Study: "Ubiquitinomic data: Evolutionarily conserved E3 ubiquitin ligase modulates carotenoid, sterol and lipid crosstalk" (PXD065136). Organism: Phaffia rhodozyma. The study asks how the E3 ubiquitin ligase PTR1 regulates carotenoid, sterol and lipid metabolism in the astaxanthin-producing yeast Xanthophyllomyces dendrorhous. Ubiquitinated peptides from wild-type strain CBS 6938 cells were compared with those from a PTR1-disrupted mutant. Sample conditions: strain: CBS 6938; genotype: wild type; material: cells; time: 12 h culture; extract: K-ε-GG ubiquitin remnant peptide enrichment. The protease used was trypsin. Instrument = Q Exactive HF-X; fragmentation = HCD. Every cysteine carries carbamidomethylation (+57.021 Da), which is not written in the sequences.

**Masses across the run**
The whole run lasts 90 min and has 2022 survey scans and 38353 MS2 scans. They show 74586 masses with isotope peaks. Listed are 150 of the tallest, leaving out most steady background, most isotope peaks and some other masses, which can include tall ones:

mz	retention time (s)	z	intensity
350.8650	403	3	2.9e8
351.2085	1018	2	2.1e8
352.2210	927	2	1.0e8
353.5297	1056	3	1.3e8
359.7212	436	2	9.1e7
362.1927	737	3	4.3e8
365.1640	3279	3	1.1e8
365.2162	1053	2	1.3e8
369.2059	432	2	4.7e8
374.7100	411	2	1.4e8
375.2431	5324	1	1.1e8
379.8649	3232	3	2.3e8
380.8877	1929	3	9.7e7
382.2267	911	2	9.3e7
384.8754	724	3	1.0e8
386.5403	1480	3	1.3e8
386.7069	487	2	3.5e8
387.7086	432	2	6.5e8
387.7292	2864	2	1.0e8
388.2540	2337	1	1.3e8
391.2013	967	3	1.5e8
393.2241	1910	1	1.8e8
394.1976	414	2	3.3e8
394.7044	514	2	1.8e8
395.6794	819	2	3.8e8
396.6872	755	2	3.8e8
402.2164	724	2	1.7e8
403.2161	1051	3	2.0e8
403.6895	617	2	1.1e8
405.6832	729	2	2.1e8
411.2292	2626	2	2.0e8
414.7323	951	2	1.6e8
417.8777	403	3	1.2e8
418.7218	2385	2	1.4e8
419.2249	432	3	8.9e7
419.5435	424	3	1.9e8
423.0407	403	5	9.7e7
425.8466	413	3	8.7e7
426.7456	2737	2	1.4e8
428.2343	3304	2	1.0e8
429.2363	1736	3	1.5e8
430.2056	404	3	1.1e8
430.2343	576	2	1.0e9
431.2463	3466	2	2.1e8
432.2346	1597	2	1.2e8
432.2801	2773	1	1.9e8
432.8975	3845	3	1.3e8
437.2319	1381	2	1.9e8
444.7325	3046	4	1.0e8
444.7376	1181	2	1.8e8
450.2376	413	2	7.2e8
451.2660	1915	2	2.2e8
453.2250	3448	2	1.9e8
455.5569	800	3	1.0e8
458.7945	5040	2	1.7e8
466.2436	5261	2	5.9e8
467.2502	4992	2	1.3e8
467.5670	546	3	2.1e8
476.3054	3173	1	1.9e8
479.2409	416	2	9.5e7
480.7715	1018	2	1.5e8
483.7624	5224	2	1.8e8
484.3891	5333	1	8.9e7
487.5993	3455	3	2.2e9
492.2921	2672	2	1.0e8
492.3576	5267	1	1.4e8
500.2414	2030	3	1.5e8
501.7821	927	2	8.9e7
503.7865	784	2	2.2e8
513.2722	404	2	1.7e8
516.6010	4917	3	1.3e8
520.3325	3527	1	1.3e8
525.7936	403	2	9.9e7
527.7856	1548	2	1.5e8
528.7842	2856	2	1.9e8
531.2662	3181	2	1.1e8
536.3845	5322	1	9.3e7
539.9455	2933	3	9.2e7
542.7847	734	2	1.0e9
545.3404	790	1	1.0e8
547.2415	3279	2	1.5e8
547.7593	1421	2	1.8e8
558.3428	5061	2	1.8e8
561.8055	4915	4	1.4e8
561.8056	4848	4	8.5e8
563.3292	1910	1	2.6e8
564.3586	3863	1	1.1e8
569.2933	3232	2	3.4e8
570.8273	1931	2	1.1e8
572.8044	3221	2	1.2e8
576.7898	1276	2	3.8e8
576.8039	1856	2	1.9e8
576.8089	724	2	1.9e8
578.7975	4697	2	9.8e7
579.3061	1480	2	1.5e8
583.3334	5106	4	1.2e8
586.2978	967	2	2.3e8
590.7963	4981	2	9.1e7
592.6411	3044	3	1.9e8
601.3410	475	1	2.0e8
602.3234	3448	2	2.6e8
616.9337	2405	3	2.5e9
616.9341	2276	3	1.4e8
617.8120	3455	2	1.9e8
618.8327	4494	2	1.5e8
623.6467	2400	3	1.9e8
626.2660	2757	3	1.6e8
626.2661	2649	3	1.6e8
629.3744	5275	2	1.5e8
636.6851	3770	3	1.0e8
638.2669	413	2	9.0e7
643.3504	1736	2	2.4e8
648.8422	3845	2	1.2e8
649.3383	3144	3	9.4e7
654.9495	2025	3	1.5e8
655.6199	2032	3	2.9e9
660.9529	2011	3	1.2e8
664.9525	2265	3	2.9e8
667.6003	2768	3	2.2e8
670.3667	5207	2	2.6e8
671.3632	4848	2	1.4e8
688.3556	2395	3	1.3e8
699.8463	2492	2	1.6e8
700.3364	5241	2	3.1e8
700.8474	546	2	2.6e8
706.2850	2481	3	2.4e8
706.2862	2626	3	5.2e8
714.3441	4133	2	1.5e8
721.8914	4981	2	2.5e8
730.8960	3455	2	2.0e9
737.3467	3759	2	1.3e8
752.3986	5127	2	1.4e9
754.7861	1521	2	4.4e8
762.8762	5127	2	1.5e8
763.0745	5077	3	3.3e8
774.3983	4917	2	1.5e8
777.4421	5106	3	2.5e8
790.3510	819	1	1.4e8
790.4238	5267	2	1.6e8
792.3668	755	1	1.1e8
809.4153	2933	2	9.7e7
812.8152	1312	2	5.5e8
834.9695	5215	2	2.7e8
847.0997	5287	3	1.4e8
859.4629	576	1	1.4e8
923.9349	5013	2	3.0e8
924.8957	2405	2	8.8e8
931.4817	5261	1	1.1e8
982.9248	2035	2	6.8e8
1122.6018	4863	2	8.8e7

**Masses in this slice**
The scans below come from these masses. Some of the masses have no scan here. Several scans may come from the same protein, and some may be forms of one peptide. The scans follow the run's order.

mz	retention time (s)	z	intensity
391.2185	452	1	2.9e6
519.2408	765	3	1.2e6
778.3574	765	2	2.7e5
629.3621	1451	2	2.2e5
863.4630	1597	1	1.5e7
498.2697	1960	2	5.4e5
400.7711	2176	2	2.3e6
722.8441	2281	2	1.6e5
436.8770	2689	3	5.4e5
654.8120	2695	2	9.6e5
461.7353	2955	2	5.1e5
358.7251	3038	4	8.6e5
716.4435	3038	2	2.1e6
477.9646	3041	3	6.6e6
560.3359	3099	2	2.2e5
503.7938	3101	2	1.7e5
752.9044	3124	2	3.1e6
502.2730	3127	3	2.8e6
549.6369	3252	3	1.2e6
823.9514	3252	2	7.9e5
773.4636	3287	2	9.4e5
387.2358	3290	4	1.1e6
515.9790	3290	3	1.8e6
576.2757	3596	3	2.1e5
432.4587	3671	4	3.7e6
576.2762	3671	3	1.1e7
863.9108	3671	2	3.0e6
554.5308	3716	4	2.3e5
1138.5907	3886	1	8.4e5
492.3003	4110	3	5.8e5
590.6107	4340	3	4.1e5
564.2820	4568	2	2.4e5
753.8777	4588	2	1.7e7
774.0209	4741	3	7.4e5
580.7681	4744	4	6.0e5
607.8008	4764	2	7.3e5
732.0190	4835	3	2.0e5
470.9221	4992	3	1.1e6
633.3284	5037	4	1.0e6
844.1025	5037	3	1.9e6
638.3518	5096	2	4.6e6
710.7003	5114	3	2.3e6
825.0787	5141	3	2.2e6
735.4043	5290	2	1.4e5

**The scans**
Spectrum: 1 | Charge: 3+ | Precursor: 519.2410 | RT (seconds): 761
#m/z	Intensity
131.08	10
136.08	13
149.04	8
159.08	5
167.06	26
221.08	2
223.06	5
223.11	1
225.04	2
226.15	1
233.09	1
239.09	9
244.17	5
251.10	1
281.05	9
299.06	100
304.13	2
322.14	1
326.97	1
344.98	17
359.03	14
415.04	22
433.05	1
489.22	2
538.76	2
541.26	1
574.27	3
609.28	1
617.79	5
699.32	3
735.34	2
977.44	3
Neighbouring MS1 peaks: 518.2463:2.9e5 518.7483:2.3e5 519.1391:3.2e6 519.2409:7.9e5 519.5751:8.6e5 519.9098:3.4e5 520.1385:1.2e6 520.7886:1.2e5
Best match: SAYSAVNQGHCHPK
P(correct): 99%
Close rivals: none
Interpreted peaks:
- a2, 131.08
- Y immonium, 136.08
- b2, 159.08
- y2-H2O, 226.15
- y2, 244.17
- b3-H2O, 304.13
- b3, 322.14
- y8(2+), 489.22
- y9(2+), 538.76
- y4, 541.26
- y10(2+), 574.27
- y11-NH3(2+), 609.28
- y11(2+), 617.79
- y12(2+), 699.32
- y6, 735.34
- y8, 977.44

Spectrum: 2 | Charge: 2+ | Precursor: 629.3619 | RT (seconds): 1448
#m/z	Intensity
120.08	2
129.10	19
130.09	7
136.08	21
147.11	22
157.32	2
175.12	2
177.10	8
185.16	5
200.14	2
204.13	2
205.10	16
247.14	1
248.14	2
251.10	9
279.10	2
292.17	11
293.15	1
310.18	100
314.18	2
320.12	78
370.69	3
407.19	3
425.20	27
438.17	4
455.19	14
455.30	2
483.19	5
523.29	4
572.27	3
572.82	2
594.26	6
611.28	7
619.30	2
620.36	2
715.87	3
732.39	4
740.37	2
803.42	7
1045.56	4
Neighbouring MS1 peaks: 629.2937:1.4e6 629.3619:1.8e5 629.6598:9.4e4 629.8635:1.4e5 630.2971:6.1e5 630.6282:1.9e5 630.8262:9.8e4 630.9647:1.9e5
Best match: IVK[GG]ALTDQAGK
P(correct): 99%
Close rivals: none
Interpreted peaks:
- y1-H2O, 129.10
- y1-NH3, 130.09
- y1, 147.11
- a2, 185.16
- y2, 204.13
- b3, 455.30
- y9(2+), 523.29
- y10(2+), 572.82
- y6, 619.30
- prec-H2O(2+), 620.36
- y7, 732.39
- y8, 803.42
- y9, 1045.56

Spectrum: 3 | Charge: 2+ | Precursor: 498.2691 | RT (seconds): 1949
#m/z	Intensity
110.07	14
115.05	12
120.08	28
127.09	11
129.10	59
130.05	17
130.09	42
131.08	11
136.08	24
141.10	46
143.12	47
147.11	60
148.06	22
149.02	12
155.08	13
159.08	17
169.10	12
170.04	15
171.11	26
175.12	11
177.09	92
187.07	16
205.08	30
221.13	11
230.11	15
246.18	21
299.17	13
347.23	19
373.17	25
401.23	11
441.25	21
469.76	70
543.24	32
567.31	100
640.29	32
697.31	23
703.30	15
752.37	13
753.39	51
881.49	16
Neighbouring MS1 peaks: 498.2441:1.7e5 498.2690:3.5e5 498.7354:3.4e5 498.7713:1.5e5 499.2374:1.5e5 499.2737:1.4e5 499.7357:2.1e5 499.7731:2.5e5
Best match: K[GG]WGYTVK
P(correct): 99%
Close rivals: none
Interpreted peaks:
- y1-H2O, 129.10
- y1-NH3, 130.09
- Y immonium, 136.08
- y1, 147.11
- y2, 246.18
- y3, 347.23
- a2, 401.23
- y5, 567.31
- y6, 753.39

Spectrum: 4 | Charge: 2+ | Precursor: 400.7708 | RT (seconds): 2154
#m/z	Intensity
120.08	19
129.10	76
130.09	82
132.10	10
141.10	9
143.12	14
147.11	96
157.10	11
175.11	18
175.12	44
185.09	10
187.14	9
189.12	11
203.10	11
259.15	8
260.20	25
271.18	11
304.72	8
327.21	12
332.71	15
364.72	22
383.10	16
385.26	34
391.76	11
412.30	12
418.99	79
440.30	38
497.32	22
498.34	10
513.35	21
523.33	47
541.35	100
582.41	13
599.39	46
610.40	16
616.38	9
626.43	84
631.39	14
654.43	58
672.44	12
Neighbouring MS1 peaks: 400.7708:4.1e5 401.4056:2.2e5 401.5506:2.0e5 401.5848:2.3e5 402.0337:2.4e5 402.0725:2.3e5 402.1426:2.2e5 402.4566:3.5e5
Best match: RGILTLK
P(correct): 70%
Close rivals: none
Interpreted peaks:
- y1-H2O, 129.10
- y1-NH3, 130.09
- y1, 147.11
- y2, 260.20
- b5(2+), 271.18
- b3, 327.21
- prec-H2O(2+), 391.76
- a4, 412.30
- b4, 440.30
- a5, 513.35
- b5-H2O, 523.33
- b5, 541.35
- a6, 626.43
- b6, 654.43

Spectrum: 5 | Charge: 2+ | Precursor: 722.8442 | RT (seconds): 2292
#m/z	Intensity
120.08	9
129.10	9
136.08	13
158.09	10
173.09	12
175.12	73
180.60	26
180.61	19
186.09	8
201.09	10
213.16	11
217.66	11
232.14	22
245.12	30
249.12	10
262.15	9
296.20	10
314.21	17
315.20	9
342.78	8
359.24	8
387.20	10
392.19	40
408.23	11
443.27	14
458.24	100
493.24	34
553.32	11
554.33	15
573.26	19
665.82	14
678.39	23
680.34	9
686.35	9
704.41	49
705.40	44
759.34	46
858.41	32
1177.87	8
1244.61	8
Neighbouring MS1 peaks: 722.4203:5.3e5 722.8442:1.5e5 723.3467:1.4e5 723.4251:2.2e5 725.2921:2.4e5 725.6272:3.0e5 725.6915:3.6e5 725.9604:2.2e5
Best match: AEGSK[GG]VWDPEGR
P(correct): 99%
Close rivals: none
Interpreted peaks:
- y1-NH3, 158.09
- a2, 173.09
- y1, 175.12
- b2, 201.09
- y2, 232.14
- int. GSK[GG], 387.20
- y4, 458.24
- y5, 573.26
- b6, 686.35
- y6, 759.34
- y7, 858.41
- y10, 1244.61

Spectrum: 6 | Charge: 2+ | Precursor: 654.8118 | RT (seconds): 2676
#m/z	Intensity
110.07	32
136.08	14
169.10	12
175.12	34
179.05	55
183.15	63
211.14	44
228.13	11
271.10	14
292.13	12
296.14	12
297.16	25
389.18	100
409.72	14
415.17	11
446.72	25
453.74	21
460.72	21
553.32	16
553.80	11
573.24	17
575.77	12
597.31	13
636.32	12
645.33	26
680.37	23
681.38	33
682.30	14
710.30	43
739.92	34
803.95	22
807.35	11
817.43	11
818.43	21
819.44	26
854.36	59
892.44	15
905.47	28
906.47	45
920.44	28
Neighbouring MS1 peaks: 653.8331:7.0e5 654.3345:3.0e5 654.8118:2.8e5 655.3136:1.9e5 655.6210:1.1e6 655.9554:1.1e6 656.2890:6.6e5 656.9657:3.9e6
Best match: SAHNYHPLPIC
P(correct): 99%
Close rivals: none
Interpreted peaks:
- H immonium, 110.07
- Y immonium, 136.08
- y1, 179.05
- y2, 292.13
- b3, 296.14
- y3, 389.18
- int. HNY, 415.17
- b8(2+), 460.72
- b5, 573.24
- a6, 682.30
- b6, 710.30
- b7, 807.35
- a8, 892.44
- b8, 920.44

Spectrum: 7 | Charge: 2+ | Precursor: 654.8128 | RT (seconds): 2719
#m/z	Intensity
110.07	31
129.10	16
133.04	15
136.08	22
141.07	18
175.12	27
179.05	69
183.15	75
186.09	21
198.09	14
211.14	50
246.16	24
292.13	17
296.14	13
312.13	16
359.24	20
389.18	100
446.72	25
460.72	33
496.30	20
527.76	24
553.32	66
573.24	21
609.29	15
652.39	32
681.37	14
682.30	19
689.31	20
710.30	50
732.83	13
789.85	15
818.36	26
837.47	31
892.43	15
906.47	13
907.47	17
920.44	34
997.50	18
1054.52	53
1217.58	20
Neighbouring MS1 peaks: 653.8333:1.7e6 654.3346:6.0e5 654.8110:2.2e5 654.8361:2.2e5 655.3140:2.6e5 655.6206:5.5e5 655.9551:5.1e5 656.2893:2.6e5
The same precursor as scan 6. The peaks in common include scan 6's b3, b5, b6, b8, b8(2+), y1, y2 and y3.
Best match: SAHNYHPLPIC
P(correct): 99%
Close rivals: none
Interpreted peaks:
- H immonium, 110.07
- C(cam) immonium, 133.04
- Y immonium, 136.08
- b2-H2O, 141.07
- y1, 179.05
- y2, 292.13
- b3, 296.14
- y3, 389.18
- b8(2+), 460.72
- b5, 573.24
- a6, 682.30
- b6, 710.30
- b8, 920.44

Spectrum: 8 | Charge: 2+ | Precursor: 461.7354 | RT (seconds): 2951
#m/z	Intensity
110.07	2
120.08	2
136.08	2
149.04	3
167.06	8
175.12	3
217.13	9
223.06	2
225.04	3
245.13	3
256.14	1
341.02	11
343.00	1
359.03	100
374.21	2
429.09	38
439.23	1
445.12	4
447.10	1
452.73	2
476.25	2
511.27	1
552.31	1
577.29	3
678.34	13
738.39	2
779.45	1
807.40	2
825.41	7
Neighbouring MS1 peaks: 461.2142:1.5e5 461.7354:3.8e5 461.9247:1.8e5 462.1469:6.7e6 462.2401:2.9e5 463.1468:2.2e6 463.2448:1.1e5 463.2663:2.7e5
Best match: PFTTTAER
P(correct): 99%
Close rivals: none
Interpreted peaks:
- F immonium, 120.08
- y1, 175.12
- a2, 217.13
- b2, 245.13
- prec-H2O(2+), 452.73
- y4, 476.25
- y5, 577.29
- y6, 678.34
- y7-H2O, 807.40
- y7, 825.41

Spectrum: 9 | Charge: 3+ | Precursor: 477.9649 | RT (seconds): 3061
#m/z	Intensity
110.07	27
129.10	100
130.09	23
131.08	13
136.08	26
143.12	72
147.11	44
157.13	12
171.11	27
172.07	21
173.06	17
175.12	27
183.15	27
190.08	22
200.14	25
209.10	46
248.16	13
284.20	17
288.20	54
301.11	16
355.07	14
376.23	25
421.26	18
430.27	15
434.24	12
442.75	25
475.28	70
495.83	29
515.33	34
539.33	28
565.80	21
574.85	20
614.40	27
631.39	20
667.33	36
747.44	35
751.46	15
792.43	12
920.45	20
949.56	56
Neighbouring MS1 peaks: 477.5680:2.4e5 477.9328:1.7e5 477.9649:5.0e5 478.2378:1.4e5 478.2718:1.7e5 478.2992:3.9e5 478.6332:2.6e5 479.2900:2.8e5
Best match: GLLAKPTHVNIIR
P(correct): 99%
Close rivals: none
Interpreted peaks:
- H immonium, 110.07
- a2, 143.12
- b2, 171.11
- y1, 175.12
- int. AK, 200.14
- b3, 284.20
- y2, 288.20
- y6(2+), 376.23
- y11(3+), 421.26
- y8(2+), 475.28
- y4, 515.33
- y9(2+), 539.33
- y10(2+), 574.85
- y5, 614.40
- y11(2+), 631.39
- y6, 751.46
- y8, 949.56

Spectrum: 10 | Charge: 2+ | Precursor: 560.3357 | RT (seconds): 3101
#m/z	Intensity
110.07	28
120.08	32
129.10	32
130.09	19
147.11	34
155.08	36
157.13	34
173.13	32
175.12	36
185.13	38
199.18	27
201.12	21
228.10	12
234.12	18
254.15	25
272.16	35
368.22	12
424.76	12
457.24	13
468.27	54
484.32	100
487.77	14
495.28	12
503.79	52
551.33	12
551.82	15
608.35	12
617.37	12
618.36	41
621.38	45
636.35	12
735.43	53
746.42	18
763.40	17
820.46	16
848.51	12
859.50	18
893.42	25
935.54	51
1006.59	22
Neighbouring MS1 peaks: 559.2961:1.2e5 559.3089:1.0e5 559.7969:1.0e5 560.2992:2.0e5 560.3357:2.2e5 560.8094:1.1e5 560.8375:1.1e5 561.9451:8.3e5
Best match: IASLNHPLVR
P(correct): 99%
Close rivals: none
Interpreted peaks:
- H immonium, 110.07
- a2, 157.13
- int. SL-CO, 173.13
- y1, 175.12
- b2, 185.13
- int. SL, 201.12
- b3-H2O, 254.15
- b3, 272.16
- y6(2+), 368.22
- y7(2+), 424.76
- y8(2+), 468.27
- y4, 484.32
- y9-NH3(2+), 495.28
- y9(2+), 503.79
- prec-H2O(2+), 551.33
- prec-NH3(2+), 551.82
- a6, 608.35
- y5, 621.38
- b6, 636.35
- y6, 735.43
- y7, 848.51
- y8, 935.54
- y9, 1006.59

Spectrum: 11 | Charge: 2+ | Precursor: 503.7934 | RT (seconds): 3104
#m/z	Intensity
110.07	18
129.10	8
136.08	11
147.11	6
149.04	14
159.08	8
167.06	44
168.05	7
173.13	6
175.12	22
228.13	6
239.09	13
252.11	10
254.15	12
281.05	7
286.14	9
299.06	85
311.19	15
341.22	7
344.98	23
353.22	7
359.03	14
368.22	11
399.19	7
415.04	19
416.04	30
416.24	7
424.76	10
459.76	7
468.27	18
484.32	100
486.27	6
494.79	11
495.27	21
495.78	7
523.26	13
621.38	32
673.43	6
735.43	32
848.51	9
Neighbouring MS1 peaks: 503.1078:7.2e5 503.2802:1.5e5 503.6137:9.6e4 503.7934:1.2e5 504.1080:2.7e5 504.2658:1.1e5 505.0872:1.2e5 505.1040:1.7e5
Against scan 10, this peptide measures about 113.08 Da lighter. The peaks in common include scan 10's y1, y4, y5, y6, y6(2+), y7, y7(2+) and y8(2+). Shifted by that mass: scan 10's b3 to 159.08 (b2 here), b6 to 523.26 (b5 here).
Best match: ASLNHPLVR
P(correct): 99%
Close rivals: none
Interpreted peaks:
- H immonium, 110.07
- b2, 159.08
- y1, 175.12
- int. LN, 228.13
- int. NH, 252.11
- b3-H2O, 254.15
- y5(2+), 311.19
- y6(2+), 368.22
- y7-NH3(2+), 416.24
- y7(2+), 424.76
- y8-NH3(2+), 459.76
- y8(2+), 468.27
- y4, 484.32
- prec-H2O(2+), 494.79
- b5, 523.26
- y5, 621.38
- y6, 735.43
- y7, 848.51

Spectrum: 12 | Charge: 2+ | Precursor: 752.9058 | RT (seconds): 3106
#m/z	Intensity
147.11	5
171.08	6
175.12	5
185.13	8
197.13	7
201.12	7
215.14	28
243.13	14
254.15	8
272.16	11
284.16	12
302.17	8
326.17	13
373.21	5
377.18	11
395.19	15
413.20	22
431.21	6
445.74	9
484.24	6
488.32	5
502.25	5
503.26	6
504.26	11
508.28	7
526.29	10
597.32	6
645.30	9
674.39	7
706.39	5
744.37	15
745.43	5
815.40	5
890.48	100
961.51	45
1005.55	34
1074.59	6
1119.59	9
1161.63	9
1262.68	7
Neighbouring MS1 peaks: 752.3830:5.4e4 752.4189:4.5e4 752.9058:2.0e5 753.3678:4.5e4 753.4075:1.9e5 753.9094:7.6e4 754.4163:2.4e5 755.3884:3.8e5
Best match: EITSLAPSSMK[GG]VK
P(correct): 98%
Close rivals: none
Interpreted peaks:
- y1, 147.11
- int. LA, 185.13
- int. SL, 201.12
- a2, 215.14
- b2, 243.13
- int. SLA-H2O, 254.15
- int. SLA, 272.16
- int. ITS-H2O, 284.16
- int. ITS, 302.17
- b3-H2O, 326.17
- int. TSLA, 373.21
- b4-H2O, 413.20
- b4, 431.21
- y7(2+), 445.74
- y3, 488.32
- b5-H2O, 526.29
- b6-H2O, 597.32
- int. PSSMK[GG], 645.30
- y5, 706.39
- int. PSSMK[GG]V, 744.37
- y7, 890.48
- y8, 961.51
- y9, 1074.59
- y10, 1161.63
- y11, 1262.68

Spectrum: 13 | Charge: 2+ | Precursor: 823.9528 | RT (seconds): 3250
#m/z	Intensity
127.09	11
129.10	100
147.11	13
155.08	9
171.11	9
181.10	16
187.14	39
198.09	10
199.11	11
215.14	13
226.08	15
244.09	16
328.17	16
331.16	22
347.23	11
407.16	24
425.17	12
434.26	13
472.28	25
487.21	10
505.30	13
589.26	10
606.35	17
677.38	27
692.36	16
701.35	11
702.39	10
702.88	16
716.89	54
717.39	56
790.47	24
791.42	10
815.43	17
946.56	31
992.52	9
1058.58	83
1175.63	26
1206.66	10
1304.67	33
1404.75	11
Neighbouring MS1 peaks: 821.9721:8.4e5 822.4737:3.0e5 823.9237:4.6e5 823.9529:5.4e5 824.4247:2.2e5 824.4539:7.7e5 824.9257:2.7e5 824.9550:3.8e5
Best match: TLKENDGVIATASSLK
P(correct): 99%
Close rivals: none
Interpreted peaks:
- y1-H2O, 129.10
- y1, 147.11
- a2, 187.14
- b2, 215.14
- int. EN-H2O, 226.08
- int. EN, 244.09
- int. ATAS, 331.16
- y3, 347.23
- y4, 434.26
- b4, 472.28
- int. KEND, 487.21
- y5, 505.30
- y6, 606.35
- y7, 677.38
- b6, 701.35
- y14(2+), 716.89
- y14(2+)+i, 717.39
- y8, 790.47
- y10, 946.56
- y12, 1175.63
- y13, 1304.67

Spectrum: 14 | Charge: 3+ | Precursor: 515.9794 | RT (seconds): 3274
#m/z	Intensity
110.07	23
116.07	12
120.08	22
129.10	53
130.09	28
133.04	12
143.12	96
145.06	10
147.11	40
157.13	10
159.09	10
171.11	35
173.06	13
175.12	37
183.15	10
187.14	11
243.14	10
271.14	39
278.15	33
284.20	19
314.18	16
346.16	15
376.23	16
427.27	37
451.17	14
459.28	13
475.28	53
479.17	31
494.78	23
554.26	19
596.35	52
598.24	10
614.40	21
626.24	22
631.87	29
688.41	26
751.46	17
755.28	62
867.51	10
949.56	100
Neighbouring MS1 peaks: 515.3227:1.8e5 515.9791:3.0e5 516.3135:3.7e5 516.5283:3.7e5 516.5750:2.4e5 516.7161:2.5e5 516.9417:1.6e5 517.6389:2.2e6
Relative to scan 9, this peptide measures about 114.04 Da heavier. Recurring here: that scan's b2, b3, y1, y5, y6, y6(2+), y8 and y8(2+). Shifted by that mass, divided by the ion's charge: scan 9's y9(2+) to 596.35, y10(2+) to 631.87, y11(2+) to 688.41, y11(3+) to 459.28.
Best match: GLLAK[GG]PTHVNIIR
P(correct): 99%
Close rivals: none
Interpreted peaks:
- H immonium, 110.07
- a2, 143.12
- b2, 171.11
- y1, 175.12
- b3, 284.20
- int. AK[GG], 314.18
- y6(2+), 376.23
- int. LAK[GG], 427.27
- y11(3+), 459.28
- y8(2+), 475.28
- y9(2+), 596.35
- y5, 614.40
- y10(2+), 631.87
- y11(2+), 688.41
- y6, 751.46
- y8, 949.56

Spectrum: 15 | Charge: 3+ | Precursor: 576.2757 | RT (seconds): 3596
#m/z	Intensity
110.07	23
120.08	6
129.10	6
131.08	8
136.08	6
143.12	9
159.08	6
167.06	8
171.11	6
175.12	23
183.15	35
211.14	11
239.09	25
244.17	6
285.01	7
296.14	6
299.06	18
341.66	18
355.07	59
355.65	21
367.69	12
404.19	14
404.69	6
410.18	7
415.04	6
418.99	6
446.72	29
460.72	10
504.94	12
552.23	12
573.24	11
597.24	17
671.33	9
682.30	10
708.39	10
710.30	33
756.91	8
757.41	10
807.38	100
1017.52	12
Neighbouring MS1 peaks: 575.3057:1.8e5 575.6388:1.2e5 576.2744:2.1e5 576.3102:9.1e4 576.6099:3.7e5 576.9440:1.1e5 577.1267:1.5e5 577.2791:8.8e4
Relative to scan 7, this peptide measures about 418.19 Da heavier. Recurring here: scan 7's b3, b5, b6 and b8(2+). Moved by the same mass: scan 7's y1 to 597.24 (y4 here), y3 to 807.38 (y6 here).
Best match: SAHNYHPLPICFDR
P(correct): 99%
Close rivals: none
Interpreted peaks:
- H immonium, 110.07
- F immonium, 120.08
- a2, 131.08
- Y immonium, 136.08
- b2, 159.08
- y1, 175.12
- int. PL-CO, 183.15
- int. PL, 211.14
- b3, 296.14
- b6(2+), 355.65
- y6(2+), 404.19
- b4, 410.18
- b8(2+), 460.72
- int. HNYH, 552.23
- b5, 573.24
- y4, 597.24
- a6, 682.30
- b6, 710.30
- y6, 807.38
- y8, 1017.52

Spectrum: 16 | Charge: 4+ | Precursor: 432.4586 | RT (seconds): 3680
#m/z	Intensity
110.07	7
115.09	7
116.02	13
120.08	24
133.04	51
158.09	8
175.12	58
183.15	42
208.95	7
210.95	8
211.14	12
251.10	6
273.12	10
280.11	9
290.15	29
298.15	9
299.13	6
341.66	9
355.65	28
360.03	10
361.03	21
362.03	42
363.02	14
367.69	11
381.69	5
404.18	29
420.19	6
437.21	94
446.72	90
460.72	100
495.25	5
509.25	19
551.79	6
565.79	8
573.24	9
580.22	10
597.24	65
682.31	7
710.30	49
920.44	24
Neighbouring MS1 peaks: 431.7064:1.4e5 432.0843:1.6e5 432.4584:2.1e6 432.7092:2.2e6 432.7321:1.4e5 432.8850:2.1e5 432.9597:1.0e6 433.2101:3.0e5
Same neutral mass as scan 15, in a different charge state. Shared peaks include scan 15's b5, b6, b6(2+), b8(2+), y1 and y4.
Best match: SAHNYHPLPICFDR
P(correct): 99%
Close rivals: none
Interpreted peaks:
- H immonium, 110.07
- F immonium, 120.08
- C(cam) immonium, 133.04
- y1-NH3, 158.09
- y1, 175.12
- int. PL-CO, 183.15
- int. PL, 211.14
- y2-NH3, 273.12
- y2, 290.15
- y4(2+), 299.13
- b6(2+), 355.65
- b7(2+), 404.18
- y3-NH3, 420.19
- y3, 437.21
- b8(2+), 460.72
- b9(2+), 509.25
- b10(2+), 565.79
- b5, 573.24
- y4-NH3, 580.22
- y4, 597.24
- a6, 682.31
- b6, 710.30
- b8, 920.44

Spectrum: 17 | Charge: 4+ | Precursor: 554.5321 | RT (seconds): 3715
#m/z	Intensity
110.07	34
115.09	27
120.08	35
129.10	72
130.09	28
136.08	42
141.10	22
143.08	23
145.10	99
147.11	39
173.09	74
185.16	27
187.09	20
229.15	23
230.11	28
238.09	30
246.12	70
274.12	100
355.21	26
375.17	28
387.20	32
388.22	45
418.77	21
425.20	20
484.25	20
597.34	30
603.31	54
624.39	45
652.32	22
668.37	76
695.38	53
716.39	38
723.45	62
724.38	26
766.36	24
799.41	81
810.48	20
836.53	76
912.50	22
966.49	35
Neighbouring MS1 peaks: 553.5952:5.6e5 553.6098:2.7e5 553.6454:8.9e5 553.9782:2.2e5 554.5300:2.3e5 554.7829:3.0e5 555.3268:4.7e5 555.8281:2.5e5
Best match: TATDK[GG]QLSSEQIMALEHAK
P(correct): 90%
Close rivals: none
Interpreted peaks:
- H immonium, 110.07
- y1-H2O, 129.10
- y1-NH3, 130.09
- a2, 145.10
- y1, 147.11
- b2, 173.09
- y3, 355.21
- y4, 484.25
- y5, 597.34
- y6, 668.37
- y7, 799.41
- y8, 912.50
Apparently also in the isolation window: SWLVAHGVIK/2 at m/z 555.33, with b2 274.12, b3 387.20, y6 624.39, y7 723.45, y8 836.53

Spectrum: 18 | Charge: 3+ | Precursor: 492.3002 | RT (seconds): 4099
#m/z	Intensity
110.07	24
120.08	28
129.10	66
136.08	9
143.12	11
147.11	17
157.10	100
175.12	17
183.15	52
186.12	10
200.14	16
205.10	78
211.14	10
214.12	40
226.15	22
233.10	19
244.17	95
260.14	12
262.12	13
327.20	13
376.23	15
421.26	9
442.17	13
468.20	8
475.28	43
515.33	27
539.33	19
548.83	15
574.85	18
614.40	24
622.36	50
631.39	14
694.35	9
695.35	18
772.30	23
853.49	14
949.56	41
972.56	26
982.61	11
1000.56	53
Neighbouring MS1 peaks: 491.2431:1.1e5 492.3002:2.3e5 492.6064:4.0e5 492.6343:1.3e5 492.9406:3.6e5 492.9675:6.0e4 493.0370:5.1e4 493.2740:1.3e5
Relative to scan 9, this peptide measures about 43.01 Da heavier. The peaks in common include that scan's y5, y6(2+), y8, y8(2+), y9(2+), y10(2+), y11(2+) and y11(3+). Moved by the same mass: that scan's b2 to 214.12, b3 to 327.20.
Best match: [Carbamyl]-GLLAKPTHVNIIR
P(correct): 80%
Close rivals: none
Interpreted peaks:
- H immonium, 110.07
- y1, 175.12
- a2, 186.12
- b2, 214.12
- b3, 327.20
- y6(2+), 376.23
- y11(3+), 421.26
- y8(2+), 475.28
- y4, 515.33
- y9(2+), 539.33
- y10(2+), 574.85
- y5, 614.40
- y11(2+), 631.39
- y8, 949.56

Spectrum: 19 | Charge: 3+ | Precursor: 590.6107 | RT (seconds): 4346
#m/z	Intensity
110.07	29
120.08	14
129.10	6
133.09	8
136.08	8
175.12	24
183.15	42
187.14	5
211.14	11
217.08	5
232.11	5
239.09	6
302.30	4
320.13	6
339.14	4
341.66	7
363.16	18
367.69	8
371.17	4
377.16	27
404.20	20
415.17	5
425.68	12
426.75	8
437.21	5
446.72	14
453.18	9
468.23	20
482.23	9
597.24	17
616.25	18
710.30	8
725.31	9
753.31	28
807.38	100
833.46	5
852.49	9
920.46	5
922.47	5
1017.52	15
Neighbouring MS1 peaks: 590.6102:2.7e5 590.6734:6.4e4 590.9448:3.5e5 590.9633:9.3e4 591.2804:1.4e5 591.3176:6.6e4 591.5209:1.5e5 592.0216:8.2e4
Compared with scan 16, the neutral mass is about 43.00 Da heavier. Recurring here: scan 16's y1, y3 and y4. Shifted by that mass, divided by the ion's charge: that scan's b5 to 616.25, b6 to 753.31, b6(2+) to 377.16, b7(2+) to 425.68, b8(2+) to 482.23.
Best match: [Carbamyl]-SAHNYHPLPICFDR
P(correct): 85%
Close rivals: none
Interpreted peaks:
- H immonium, 110.07
- F immonium, 120.08
- Y immonium, 136.08
- y1, 175.12
- int. PL-CO, 183.15
- int. PL, 211.14
- b3, 339.14
- int. PIC, 371.17
- b6(2+), 377.16
- y6(2+), 404.20
- int. HNY, 415.17
- b7(2+), 425.68
- y3, 437.21
- b4, 453.18
- b8(2+), 482.23
- y4, 597.24
- b5, 616.25
- a6, 725.31
- b6, 753.31
- y6, 807.38
- y7, 920.46
- y8, 1017.52

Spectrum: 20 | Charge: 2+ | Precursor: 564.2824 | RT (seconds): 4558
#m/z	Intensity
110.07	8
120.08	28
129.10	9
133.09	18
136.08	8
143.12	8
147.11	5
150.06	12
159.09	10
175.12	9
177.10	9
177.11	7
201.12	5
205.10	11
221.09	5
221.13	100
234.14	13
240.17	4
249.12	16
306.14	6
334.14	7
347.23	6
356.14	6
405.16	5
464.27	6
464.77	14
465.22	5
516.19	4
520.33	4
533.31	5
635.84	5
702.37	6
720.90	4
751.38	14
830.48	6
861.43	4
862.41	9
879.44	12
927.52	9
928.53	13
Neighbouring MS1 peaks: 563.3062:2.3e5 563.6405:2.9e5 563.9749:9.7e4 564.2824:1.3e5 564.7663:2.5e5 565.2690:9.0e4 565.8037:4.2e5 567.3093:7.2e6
Best match: TFQSMWISK
P(correct): 99%
Close rivals: none
Interpreted peaks:
- F immonium, 120.08
- y1-H2O, 129.10
- y1, 147.11
- W immonium, 159.09
- int. IS, 201.12
- a2, 221.13
- y2, 234.14
- b2, 249.12
- y3, 347.23
- int. SMW, 405.16
- y4, 533.31
- y6, 751.38
- y7-H2O, 861.43
- y7-NH3, 862.41
- y7, 879.44

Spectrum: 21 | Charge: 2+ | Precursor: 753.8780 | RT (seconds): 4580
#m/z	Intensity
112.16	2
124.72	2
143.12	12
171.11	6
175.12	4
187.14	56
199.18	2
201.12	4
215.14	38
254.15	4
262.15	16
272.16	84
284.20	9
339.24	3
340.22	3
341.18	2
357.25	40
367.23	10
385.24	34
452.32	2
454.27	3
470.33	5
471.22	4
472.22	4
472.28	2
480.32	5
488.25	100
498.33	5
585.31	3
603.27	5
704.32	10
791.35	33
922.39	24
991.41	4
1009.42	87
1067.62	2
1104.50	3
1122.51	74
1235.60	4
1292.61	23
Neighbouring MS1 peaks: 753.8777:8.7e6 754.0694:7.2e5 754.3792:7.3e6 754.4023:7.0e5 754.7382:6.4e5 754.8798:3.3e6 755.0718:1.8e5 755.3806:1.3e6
Best match: TLGIISMSTDPESR
P(correct): 99%
Close rivals: none
Interpreted peaks:
- int. LG-CO, 143.12
- int. LG, 171.11
- y1, 175.12
- a2, 187.14
- int. IS, 201.12
- b2, 215.14
- b3-H2O, 254.15
- y2, 262.15
- b3, 272.16
- int. LGI, 284.20
- a4, 357.25
- b4-H2O, 367.23
- b4, 385.24
- a5, 470.33
- y4-NH3, 471.22
- b5-H2O, 480.32
- y4, 488.25
- b5, 498.33
- y5, 603.27
- y6, 704.32
- y7, 791.35
- y8, 922.39
- y9-H2O, 991.41
- y9, 1009.42
- y10-H2O, 1104.50
- y10, 1122.51
- y11, 1235.60
- y12, 1292.61

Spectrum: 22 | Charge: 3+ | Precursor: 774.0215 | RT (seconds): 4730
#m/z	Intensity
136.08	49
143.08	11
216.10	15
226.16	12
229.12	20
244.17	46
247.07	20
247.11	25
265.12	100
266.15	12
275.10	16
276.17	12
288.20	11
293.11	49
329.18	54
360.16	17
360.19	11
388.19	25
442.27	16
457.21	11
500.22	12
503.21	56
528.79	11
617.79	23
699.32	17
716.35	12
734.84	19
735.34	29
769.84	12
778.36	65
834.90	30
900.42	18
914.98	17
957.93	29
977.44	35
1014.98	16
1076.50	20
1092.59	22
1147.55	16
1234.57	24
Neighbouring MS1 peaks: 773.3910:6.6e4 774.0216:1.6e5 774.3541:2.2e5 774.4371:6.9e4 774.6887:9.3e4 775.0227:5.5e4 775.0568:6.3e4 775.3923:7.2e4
Compared with scan 1, this peptide measures about 764.34 Da heavier. Shared peaks include that scan's y2, y6, y8, y11(2+) and y12(2+).
Best match: EYIDMLSAYSAVNQGHCHPK
P(correct): 99%
Close rivals: none
Interpreted peaks:
- Y immonium, 136.08
- y2-H2O, 226.16
- int. ID, 229.12
- y2, 244.17
- int. DM, 247.07
- a2, 265.12
- b2-H2O, 275.10
- b2, 293.11
- int. IDM, 360.16
- b3-H2O, 388.19
- b4-H2O, 503.21
- y11(2+), 617.79
- y12(2+), 699.32
- y13(2+), 734.84
- y6, 735.34
- y14-NH3(2+), 769.84
- y14(2+), 778.36
- y15(2+), 834.90
- y16(2+), 900.42
- y17(2+), 957.93
- y8, 977.44
- y9, 1076.50
- y10, 1147.55
- y11, 1234.57

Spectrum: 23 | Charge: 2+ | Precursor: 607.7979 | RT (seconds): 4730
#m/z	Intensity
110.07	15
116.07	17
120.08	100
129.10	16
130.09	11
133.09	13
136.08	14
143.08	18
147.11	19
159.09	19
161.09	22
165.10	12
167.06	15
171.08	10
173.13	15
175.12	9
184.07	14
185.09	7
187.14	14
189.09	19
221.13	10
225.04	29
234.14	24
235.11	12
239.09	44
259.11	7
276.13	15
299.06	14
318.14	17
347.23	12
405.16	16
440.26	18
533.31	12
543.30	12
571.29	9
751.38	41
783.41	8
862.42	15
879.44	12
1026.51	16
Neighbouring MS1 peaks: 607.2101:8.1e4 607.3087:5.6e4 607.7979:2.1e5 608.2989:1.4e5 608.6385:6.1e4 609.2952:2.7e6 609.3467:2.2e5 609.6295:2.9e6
Compared with scan 20, this peptide measures about 87.03 Da heavier. Recurring here: that scan's y1, y2, y3, y4, y6 and y7.
Best match: STFQSMWISK
P(correct): 99%
Close rivals: none
Interpreted peaks:
- F immonium, 120.08
- y1-H2O, 129.10
- y1-NH3, 130.09
- y1, 147.11
- W immonium, 159.09
- a2, 161.09
- b2-H2O, 171.08
- b2, 189.09
- y2, 234.14
- int. FQ, 276.13
- b3-H2O, 318.14
- y3, 347.23
- int. SMW, 405.16
- y4, 533.31
- y6, 751.38
- y7-NH3, 862.42
- y7, 879.44
- y8, 1026.51

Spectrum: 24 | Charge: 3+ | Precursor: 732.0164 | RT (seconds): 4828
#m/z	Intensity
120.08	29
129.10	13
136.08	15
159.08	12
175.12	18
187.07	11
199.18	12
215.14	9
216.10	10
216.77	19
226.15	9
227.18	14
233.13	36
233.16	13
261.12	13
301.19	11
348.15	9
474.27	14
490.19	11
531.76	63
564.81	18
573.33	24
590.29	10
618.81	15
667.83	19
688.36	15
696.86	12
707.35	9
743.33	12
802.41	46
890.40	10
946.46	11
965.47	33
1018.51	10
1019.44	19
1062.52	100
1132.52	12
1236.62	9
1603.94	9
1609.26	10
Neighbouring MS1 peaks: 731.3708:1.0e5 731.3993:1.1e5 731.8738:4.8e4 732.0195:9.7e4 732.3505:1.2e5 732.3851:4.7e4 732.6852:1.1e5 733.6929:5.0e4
Best match: GENEK[GG]AFEIPYNDVEAVR
P(correct): 99%
Close rivals: none
Interpreted peaks:
- F immonium, 120.08
- Y immonium, 136.08
- a2, 159.08
- y1, 175.12
- b2, 187.07
- int. PY-CO, 233.13
- int. PY, 261.12
- int. AFE, 348.15
- y4, 474.27
- int. PYND, 490.19
- y9(2+), 531.76
- y5, 573.33
- int. EK[GG]AF, 590.29
- y6, 688.36
- b6, 743.33
- y7, 802.41
- b7, 890.40
- y8, 965.47
- b8, 1019.44
- y9, 1062.52
- b9, 1132.52

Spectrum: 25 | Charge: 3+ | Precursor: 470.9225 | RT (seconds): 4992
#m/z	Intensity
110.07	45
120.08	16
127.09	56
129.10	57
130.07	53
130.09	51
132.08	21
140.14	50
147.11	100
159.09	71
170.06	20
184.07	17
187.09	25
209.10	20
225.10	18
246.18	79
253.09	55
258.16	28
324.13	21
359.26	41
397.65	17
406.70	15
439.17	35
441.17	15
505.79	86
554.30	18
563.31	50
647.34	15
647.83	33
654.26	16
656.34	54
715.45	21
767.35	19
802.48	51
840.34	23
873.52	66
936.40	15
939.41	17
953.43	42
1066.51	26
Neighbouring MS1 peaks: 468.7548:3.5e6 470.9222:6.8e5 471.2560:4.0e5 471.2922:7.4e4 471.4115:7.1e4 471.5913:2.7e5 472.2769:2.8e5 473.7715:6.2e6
Best match: VWDHASGWLLVK
P(correct): 99%
Close rivals: none
Interpreted peaks:
- H immonium, 110.07
- y1-H2O, 129.10
- y1-NH3, 130.09
- y1, 147.11
- W immonium, 159.09
- int. HA, 209.10
- int. DH-CO, 225.10
- y2, 246.18
- int. DH, 253.09
- a2, 258.16
- int. DHA, 324.13
- y3, 359.26
- int. WDH, 439.17
- y9(2+), 505.79
- y10-H2O(2+), 554.30
- y10(2+), 563.31
- y11-H2O(2+), 647.34
- y11-NH3(2+), 647.83
- y11(2+), 656.34
- y6, 715.45
- y7, 802.48
- y8, 873.52
- b8, 939.41

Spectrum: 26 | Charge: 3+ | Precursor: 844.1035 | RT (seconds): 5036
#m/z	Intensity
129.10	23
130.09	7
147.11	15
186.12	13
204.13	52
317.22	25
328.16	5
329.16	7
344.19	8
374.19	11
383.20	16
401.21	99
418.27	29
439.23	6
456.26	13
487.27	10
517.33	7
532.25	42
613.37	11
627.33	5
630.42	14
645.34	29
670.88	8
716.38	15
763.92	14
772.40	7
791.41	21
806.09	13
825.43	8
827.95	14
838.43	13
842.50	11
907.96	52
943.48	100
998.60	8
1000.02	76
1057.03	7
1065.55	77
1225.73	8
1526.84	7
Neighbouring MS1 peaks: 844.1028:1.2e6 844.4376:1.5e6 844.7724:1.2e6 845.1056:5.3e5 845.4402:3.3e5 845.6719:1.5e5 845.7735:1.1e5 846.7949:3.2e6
Best match: TGK[GG]MLACQWDNIRPDIVTLGK
P(correct): 99%
Close rivals: none
Interpreted peaks:
- y1-H2O, 129.10
- y1-NH3, 130.09
- y1, 147.11
- y2-H2O, 186.12
- y2, 204.13
- y3, 317.22
- int. K[GG]M, 374.19
- b3-H2O, 383.20
- b3, 401.21
- y4, 418.27
- int. K[GG]ML, 487.27
- y5, 517.33
- b4, 532.25
- y11(2+), 613.37
- b5-H2O, 627.33
- y6, 630.42
- b5, 645.34
- y12(2+), 670.88
- b6, 716.38
- y13(2+), 763.92
- y19(3+), 791.41
- y14(2+), 827.95
- prec-NH3(3+), 838.43
- y8, 842.50
- y15(2+), 907.96
- y16(2+), 943.48
- y9, 998.60
- y17(2+), 1000.02
- y18(2+), 1065.55
- y11, 1225.73
- y13, 1526.84

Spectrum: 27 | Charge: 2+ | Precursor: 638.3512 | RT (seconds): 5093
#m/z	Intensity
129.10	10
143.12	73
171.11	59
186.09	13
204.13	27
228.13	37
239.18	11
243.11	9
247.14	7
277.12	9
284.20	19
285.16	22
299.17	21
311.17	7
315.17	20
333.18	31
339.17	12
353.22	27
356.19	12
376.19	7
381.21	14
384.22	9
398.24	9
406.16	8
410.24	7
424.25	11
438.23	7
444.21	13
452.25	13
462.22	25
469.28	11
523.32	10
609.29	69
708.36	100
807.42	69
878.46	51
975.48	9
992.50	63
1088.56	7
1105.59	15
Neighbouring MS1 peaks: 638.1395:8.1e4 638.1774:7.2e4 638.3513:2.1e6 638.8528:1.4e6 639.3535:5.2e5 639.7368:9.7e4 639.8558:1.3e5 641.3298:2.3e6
Best match: GLLNAVVFEEGK
P(correct): 99%
Close rivals: none
Interpreted peaks:
- y1-H2O, 129.10
- a2, 143.12
- b2, 171.11
- int. NA, 186.09
- y2, 204.13
- int. LN, 228.13
- int. VF, 247.14
- int. FE, 277.12
- b3, 284.20
- int. NAV, 285.16
- int. LNA, 299.17
- y3-H2O, 315.17
- y3, 333.18
- int. VFE, 376.19
- b4-NH3, 381.21
- int. NAVV, 384.22
- b4, 398.24
- int. FEE, 406.16
- y4-H2O, 444.21
- b5-NH3, 452.25
- y4, 462.22
- b5, 469.28
- y5, 609.29
- y6, 708.36
- y7, 807.42
- y8, 878.46
- y9-NH3, 975.48
- y9, 992.50
- y10-NH3, 1088.56
- y10, 1105.59

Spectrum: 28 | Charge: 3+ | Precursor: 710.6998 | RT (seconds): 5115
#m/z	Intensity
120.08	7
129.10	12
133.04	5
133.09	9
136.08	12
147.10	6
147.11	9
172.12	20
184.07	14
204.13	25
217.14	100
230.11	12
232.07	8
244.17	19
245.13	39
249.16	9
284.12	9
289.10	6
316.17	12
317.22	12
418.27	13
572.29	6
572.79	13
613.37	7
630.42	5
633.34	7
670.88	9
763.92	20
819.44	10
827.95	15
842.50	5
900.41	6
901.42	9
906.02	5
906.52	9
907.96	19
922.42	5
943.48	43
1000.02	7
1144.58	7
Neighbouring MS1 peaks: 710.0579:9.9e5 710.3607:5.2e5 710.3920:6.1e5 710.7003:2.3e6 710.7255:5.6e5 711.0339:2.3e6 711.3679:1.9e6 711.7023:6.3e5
Compared with scan 26, this peptide measures about 400.21 Da lighter. Shared peaks include that scan's y8, y11(2+), y12(2+), y13(2+), y14(2+), y15(2+), y16(2+) and y17(2+). Moved by the same mass: scan 26's b5 to 245.13 (b2 here), b6 to 316.17 (b3 here).
Best match: MLACQWDNIRPDIVTLGK
P(correct): 99%
Close rivals: none
Interpreted peaks:
- y1-H2O, 129.10
- C(cam) immonium, 133.04
- y1, 147.11
- y2, 204.13
- a2, 217.14
- int. AC, 232.07
- b2, 245.13
- int. CQ, 289.10
- b3, 316.17
- y3, 317.22
- y4, 418.27
- y11(2+), 613.37
- y6, 630.42
- y12(2+), 670.88
- y13(2+), 763.92
- y14-NH3(2+), 819.44
- y14(2+), 827.95
- y8, 842.50
- y15(2+), 907.96
- y16(2+), 943.48
- y17(2+), 1000.02

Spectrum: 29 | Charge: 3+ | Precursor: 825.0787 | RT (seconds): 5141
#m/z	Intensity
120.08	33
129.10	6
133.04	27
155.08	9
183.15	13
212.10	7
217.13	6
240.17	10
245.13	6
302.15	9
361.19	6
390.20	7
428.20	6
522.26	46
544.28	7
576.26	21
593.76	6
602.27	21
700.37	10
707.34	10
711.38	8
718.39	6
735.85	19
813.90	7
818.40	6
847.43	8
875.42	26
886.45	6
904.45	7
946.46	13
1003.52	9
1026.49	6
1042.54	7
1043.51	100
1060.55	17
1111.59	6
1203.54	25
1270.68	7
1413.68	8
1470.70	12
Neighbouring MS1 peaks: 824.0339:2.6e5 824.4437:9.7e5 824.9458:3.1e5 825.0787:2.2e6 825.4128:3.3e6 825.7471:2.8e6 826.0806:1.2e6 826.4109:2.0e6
Best match: VGFGPFLEGVGPICPAGK[GG]GENEK
P(correct): 99%
Close rivals: none
Interpreted peaks:
- F immonium, 120.08
- a2, 129.10
- C(cam) immonium, 133.04
- int. GP, 155.08
- int. PF-CO, 217.13
- int. PF, 245.13
- int. FGP, 302.15
- b4, 361.19
- y3, 390.20
- int. GPIC, 428.20
- y9(2+), 522.26
- int. PFLEG, 544.28
- y5, 576.26
- y10-NH3(2+), 593.76
- y10(2+), 602.27
- y12(2+), 707.34
- b7, 718.39
- y13(2+), 735.85
- y15(2+), 813.90
- y6, 818.40
- b8, 847.43
- y7, 875.42
- b9-H2O, 886.45
- b9, 904.45
- y8, 946.46
- b10, 1003.52
- y9-NH3, 1026.49
- y9, 1043.51
- b11, 1060.55
- y10, 1203.54
- b13, 1270.68
- y12, 1413.68
- y13, 1470.70

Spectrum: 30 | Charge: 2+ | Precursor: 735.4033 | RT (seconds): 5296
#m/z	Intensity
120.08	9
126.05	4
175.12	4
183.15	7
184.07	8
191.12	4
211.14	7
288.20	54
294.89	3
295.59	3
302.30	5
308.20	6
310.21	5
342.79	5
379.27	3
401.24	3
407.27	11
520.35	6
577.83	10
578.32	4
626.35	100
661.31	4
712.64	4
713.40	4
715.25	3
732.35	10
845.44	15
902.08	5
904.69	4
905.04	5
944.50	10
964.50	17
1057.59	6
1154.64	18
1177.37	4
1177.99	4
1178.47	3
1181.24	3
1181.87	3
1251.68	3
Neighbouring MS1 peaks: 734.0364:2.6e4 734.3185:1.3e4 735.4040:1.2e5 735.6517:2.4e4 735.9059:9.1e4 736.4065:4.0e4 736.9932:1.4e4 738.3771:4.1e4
Best match: FAPPLVIAEEDLR
P(correct): 99%
Close rivals: none
Interpreted peaks:
- F immonium, 120.08
- y1, 175.12
- int. PL-CO, 183.15
- a2, 191.12
- int. PL, 211.14
- y2, 288.20
- int. PPL, 308.20
- int. PLV, 310.21
- int. PPLV, 407.27
- int. PPLVI, 520.35
- y10(2+), 577.83
- y11(2+), 626.35
- y5, 661.31
- y6, 732.35
- y7, 845.44
- y8, 944.50
- y9, 1057.59
- y10, 1154.64
- y11, 1251.68

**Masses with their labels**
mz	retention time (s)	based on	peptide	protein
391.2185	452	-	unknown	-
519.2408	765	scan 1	SAYSAVNQGHCHPK	Ornithine aminotransferase (A0A0F7SRA4)
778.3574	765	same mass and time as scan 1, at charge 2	SAYSAVNQGHCHPK	Ornithine aminotransferase (A0A0F7SRA4)
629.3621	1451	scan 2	IVK[GG]ALTDQAGK	Ornithine aminotransferase (A0A0F7SRA4)
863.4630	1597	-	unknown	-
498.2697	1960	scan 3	K[GG]WGYTVK	Ornithine aminotransferase (A0A0F7SRA4)
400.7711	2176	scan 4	RGILTLK (uncertain)	Actin (P53689), if the peptide is right
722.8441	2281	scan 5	AEGSK[GG]VWDPEGR	Ornithine aminotransferase (A0A0F7SRA4)
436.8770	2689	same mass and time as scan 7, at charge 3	SAHNYHPLPIC	Ornithine aminotransferase (A0A0F7SRA4)
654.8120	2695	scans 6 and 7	SAHNYHPLPIC	Ornithine aminotransferase (A0A0F7SRA4)
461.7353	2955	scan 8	PFTTTAER	Actin (P53689)
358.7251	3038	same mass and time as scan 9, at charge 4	GLLAKPTHVNIIR	Ornithine aminotransferase (A0A0F7SRA4)
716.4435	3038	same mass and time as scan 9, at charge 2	GLLAKPTHVNIIR	Ornithine aminotransferase (A0A0F7SRA4)
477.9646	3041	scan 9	GLLAKPTHVNIIR	Ornithine aminotransferase (A0A0F7SRA4)
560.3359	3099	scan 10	IASLNHPLVR	Ornithine aminotransferase (A0A0F7SRA4)
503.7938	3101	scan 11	ASLNHPLVR	Ornithine aminotransferase (A0A0F7SRA4)
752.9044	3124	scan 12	EITSLAPSSMK[GG]VK	Actin (P53689)
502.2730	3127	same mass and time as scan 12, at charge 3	EITSLAPSSMK[GG]VK	Actin (P53689)
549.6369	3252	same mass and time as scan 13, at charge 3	TLKENDGVIATASSLK	3'(2'),5'-bisphosphate nucleotidase (A0A0F7SYF3)
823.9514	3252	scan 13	TLKENDGVIATASSLK	3'(2'),5'-bisphosphate nucleotidase (A0A0F7SYF3)
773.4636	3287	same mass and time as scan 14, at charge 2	GLLAK[GG]PTHVNIIR	Ornithine aminotransferase (A0A0F7SRA4)
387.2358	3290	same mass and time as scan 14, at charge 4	GLLAK[GG]PTHVNIIR	Ornithine aminotransferase (A0A0F7SRA4)
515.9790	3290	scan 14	GLLAK[GG]PTHVNIIR	Ornithine aminotransferase (A0A0F7SRA4)
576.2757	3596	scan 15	SAHNYHPLPICFDR	Ornithine aminotransferase (A0A0F7SRA4)
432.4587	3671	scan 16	SAHNYHPLPICFDR	Ornithine aminotransferase (A0A0F7SRA4)
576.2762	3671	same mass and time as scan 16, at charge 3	SAHNYHPLPICFDR	Ornithine aminotransferase (A0A0F7SRA4)
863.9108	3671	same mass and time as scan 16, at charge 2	SAHNYHPLPICFDR	Ornithine aminotransferase (A0A0F7SRA4)
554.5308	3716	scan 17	TATDK[GG]QLSSEQIMALEHAK	Ornithine aminotransferase (A0A0F7SRA4)
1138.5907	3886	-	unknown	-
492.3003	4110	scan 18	[Carbamyl]-GLLAKPTHVNIIR (uncertain)	Ornithine aminotransferase (A0A0F7SRA4), if the peptide is right
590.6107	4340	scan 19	[Carbamyl]-SAHNYHPLPICFDR	Ornithine aminotransferase (A0A0F7SRA4)
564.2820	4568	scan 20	TFQSMWISK	Actin (P53689)
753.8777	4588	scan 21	TLGIISMSTDPESR	Ornithine aminotransferase (A0A0F7SRA4)
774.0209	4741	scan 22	EYIDMLSAYSAVNQGHCHPK	Ornithine aminotransferase (A0A0F7SRA4)
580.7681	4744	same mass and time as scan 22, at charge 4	EYIDMLSAYSAVNQGHCHPK	Ornithine aminotransferase (A0A0F7SRA4)
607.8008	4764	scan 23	STFQSMWISK	Actin (P53689)
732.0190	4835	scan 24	GENEK[GG]AFEIPYNDVEAVR	Ornithine aminotransferase (A0A0F7SRA4)
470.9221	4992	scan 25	VWDHASGWLLVK	3'(2'),5'-bisphosphate nucleotidase (A0A0F7SYF3)
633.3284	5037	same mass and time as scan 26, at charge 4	TGK[GG]MLACQWDNIRPDIVTLGK	Ornithine aminotransferase (A0A0F7SRA4)
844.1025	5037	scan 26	TGK[GG]MLACQWDNIRPDIVTLGK	Ornithine aminotransferase (A0A0F7SRA4)
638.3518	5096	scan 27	GLLNAVVFEEGK	Ornithine aminotransferase (A0A0F7SRA4)
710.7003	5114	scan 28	MLACQWDNIRPDIVTLGK	Ornithine aminotransferase (A0A0F7SRA4)
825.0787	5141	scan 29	VGFGPFLEGVGPICPAGK[GG]GENEK	Ornithine aminotransferase (A0A0F7SRA4)
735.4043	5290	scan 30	FAPPLVIAEEDLR	Ornithine aminotransferase (A0A0F7SRA4)

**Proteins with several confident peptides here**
- Scans 1, 2, 3, 5, 6, 7, 9, 10, 11, 14, 15, 16, 17, 19, 21, 22, 24, 26, 27, 28, 29 and 30: 18 peptides of Ornithine aminotransferase (A0A0F7SRA4, Phaffia rhodozyma). These scans cover residues 2-77, 125-131, 151-200, 258-278, 346-355, 361-372 and 390-415 of its 450 residues. Scan 18 may belong here too.
- Scans 8, 12, 20 and 23: 4 peptides of Actin (P53689, Phaffia rhodozyma). These scans cover residues 199-206, 316-328 and 350-359 of its 375 residues. Scan 4 may belong here too.
- Scans 13 and 25: 2 peptides of 3'(2'),5'-bisphosphate nucleotidase (A0A0F7SYF3, Phaffia rhodozyma). These scans cover residues 355-366 and 387-402 of its 468 residues.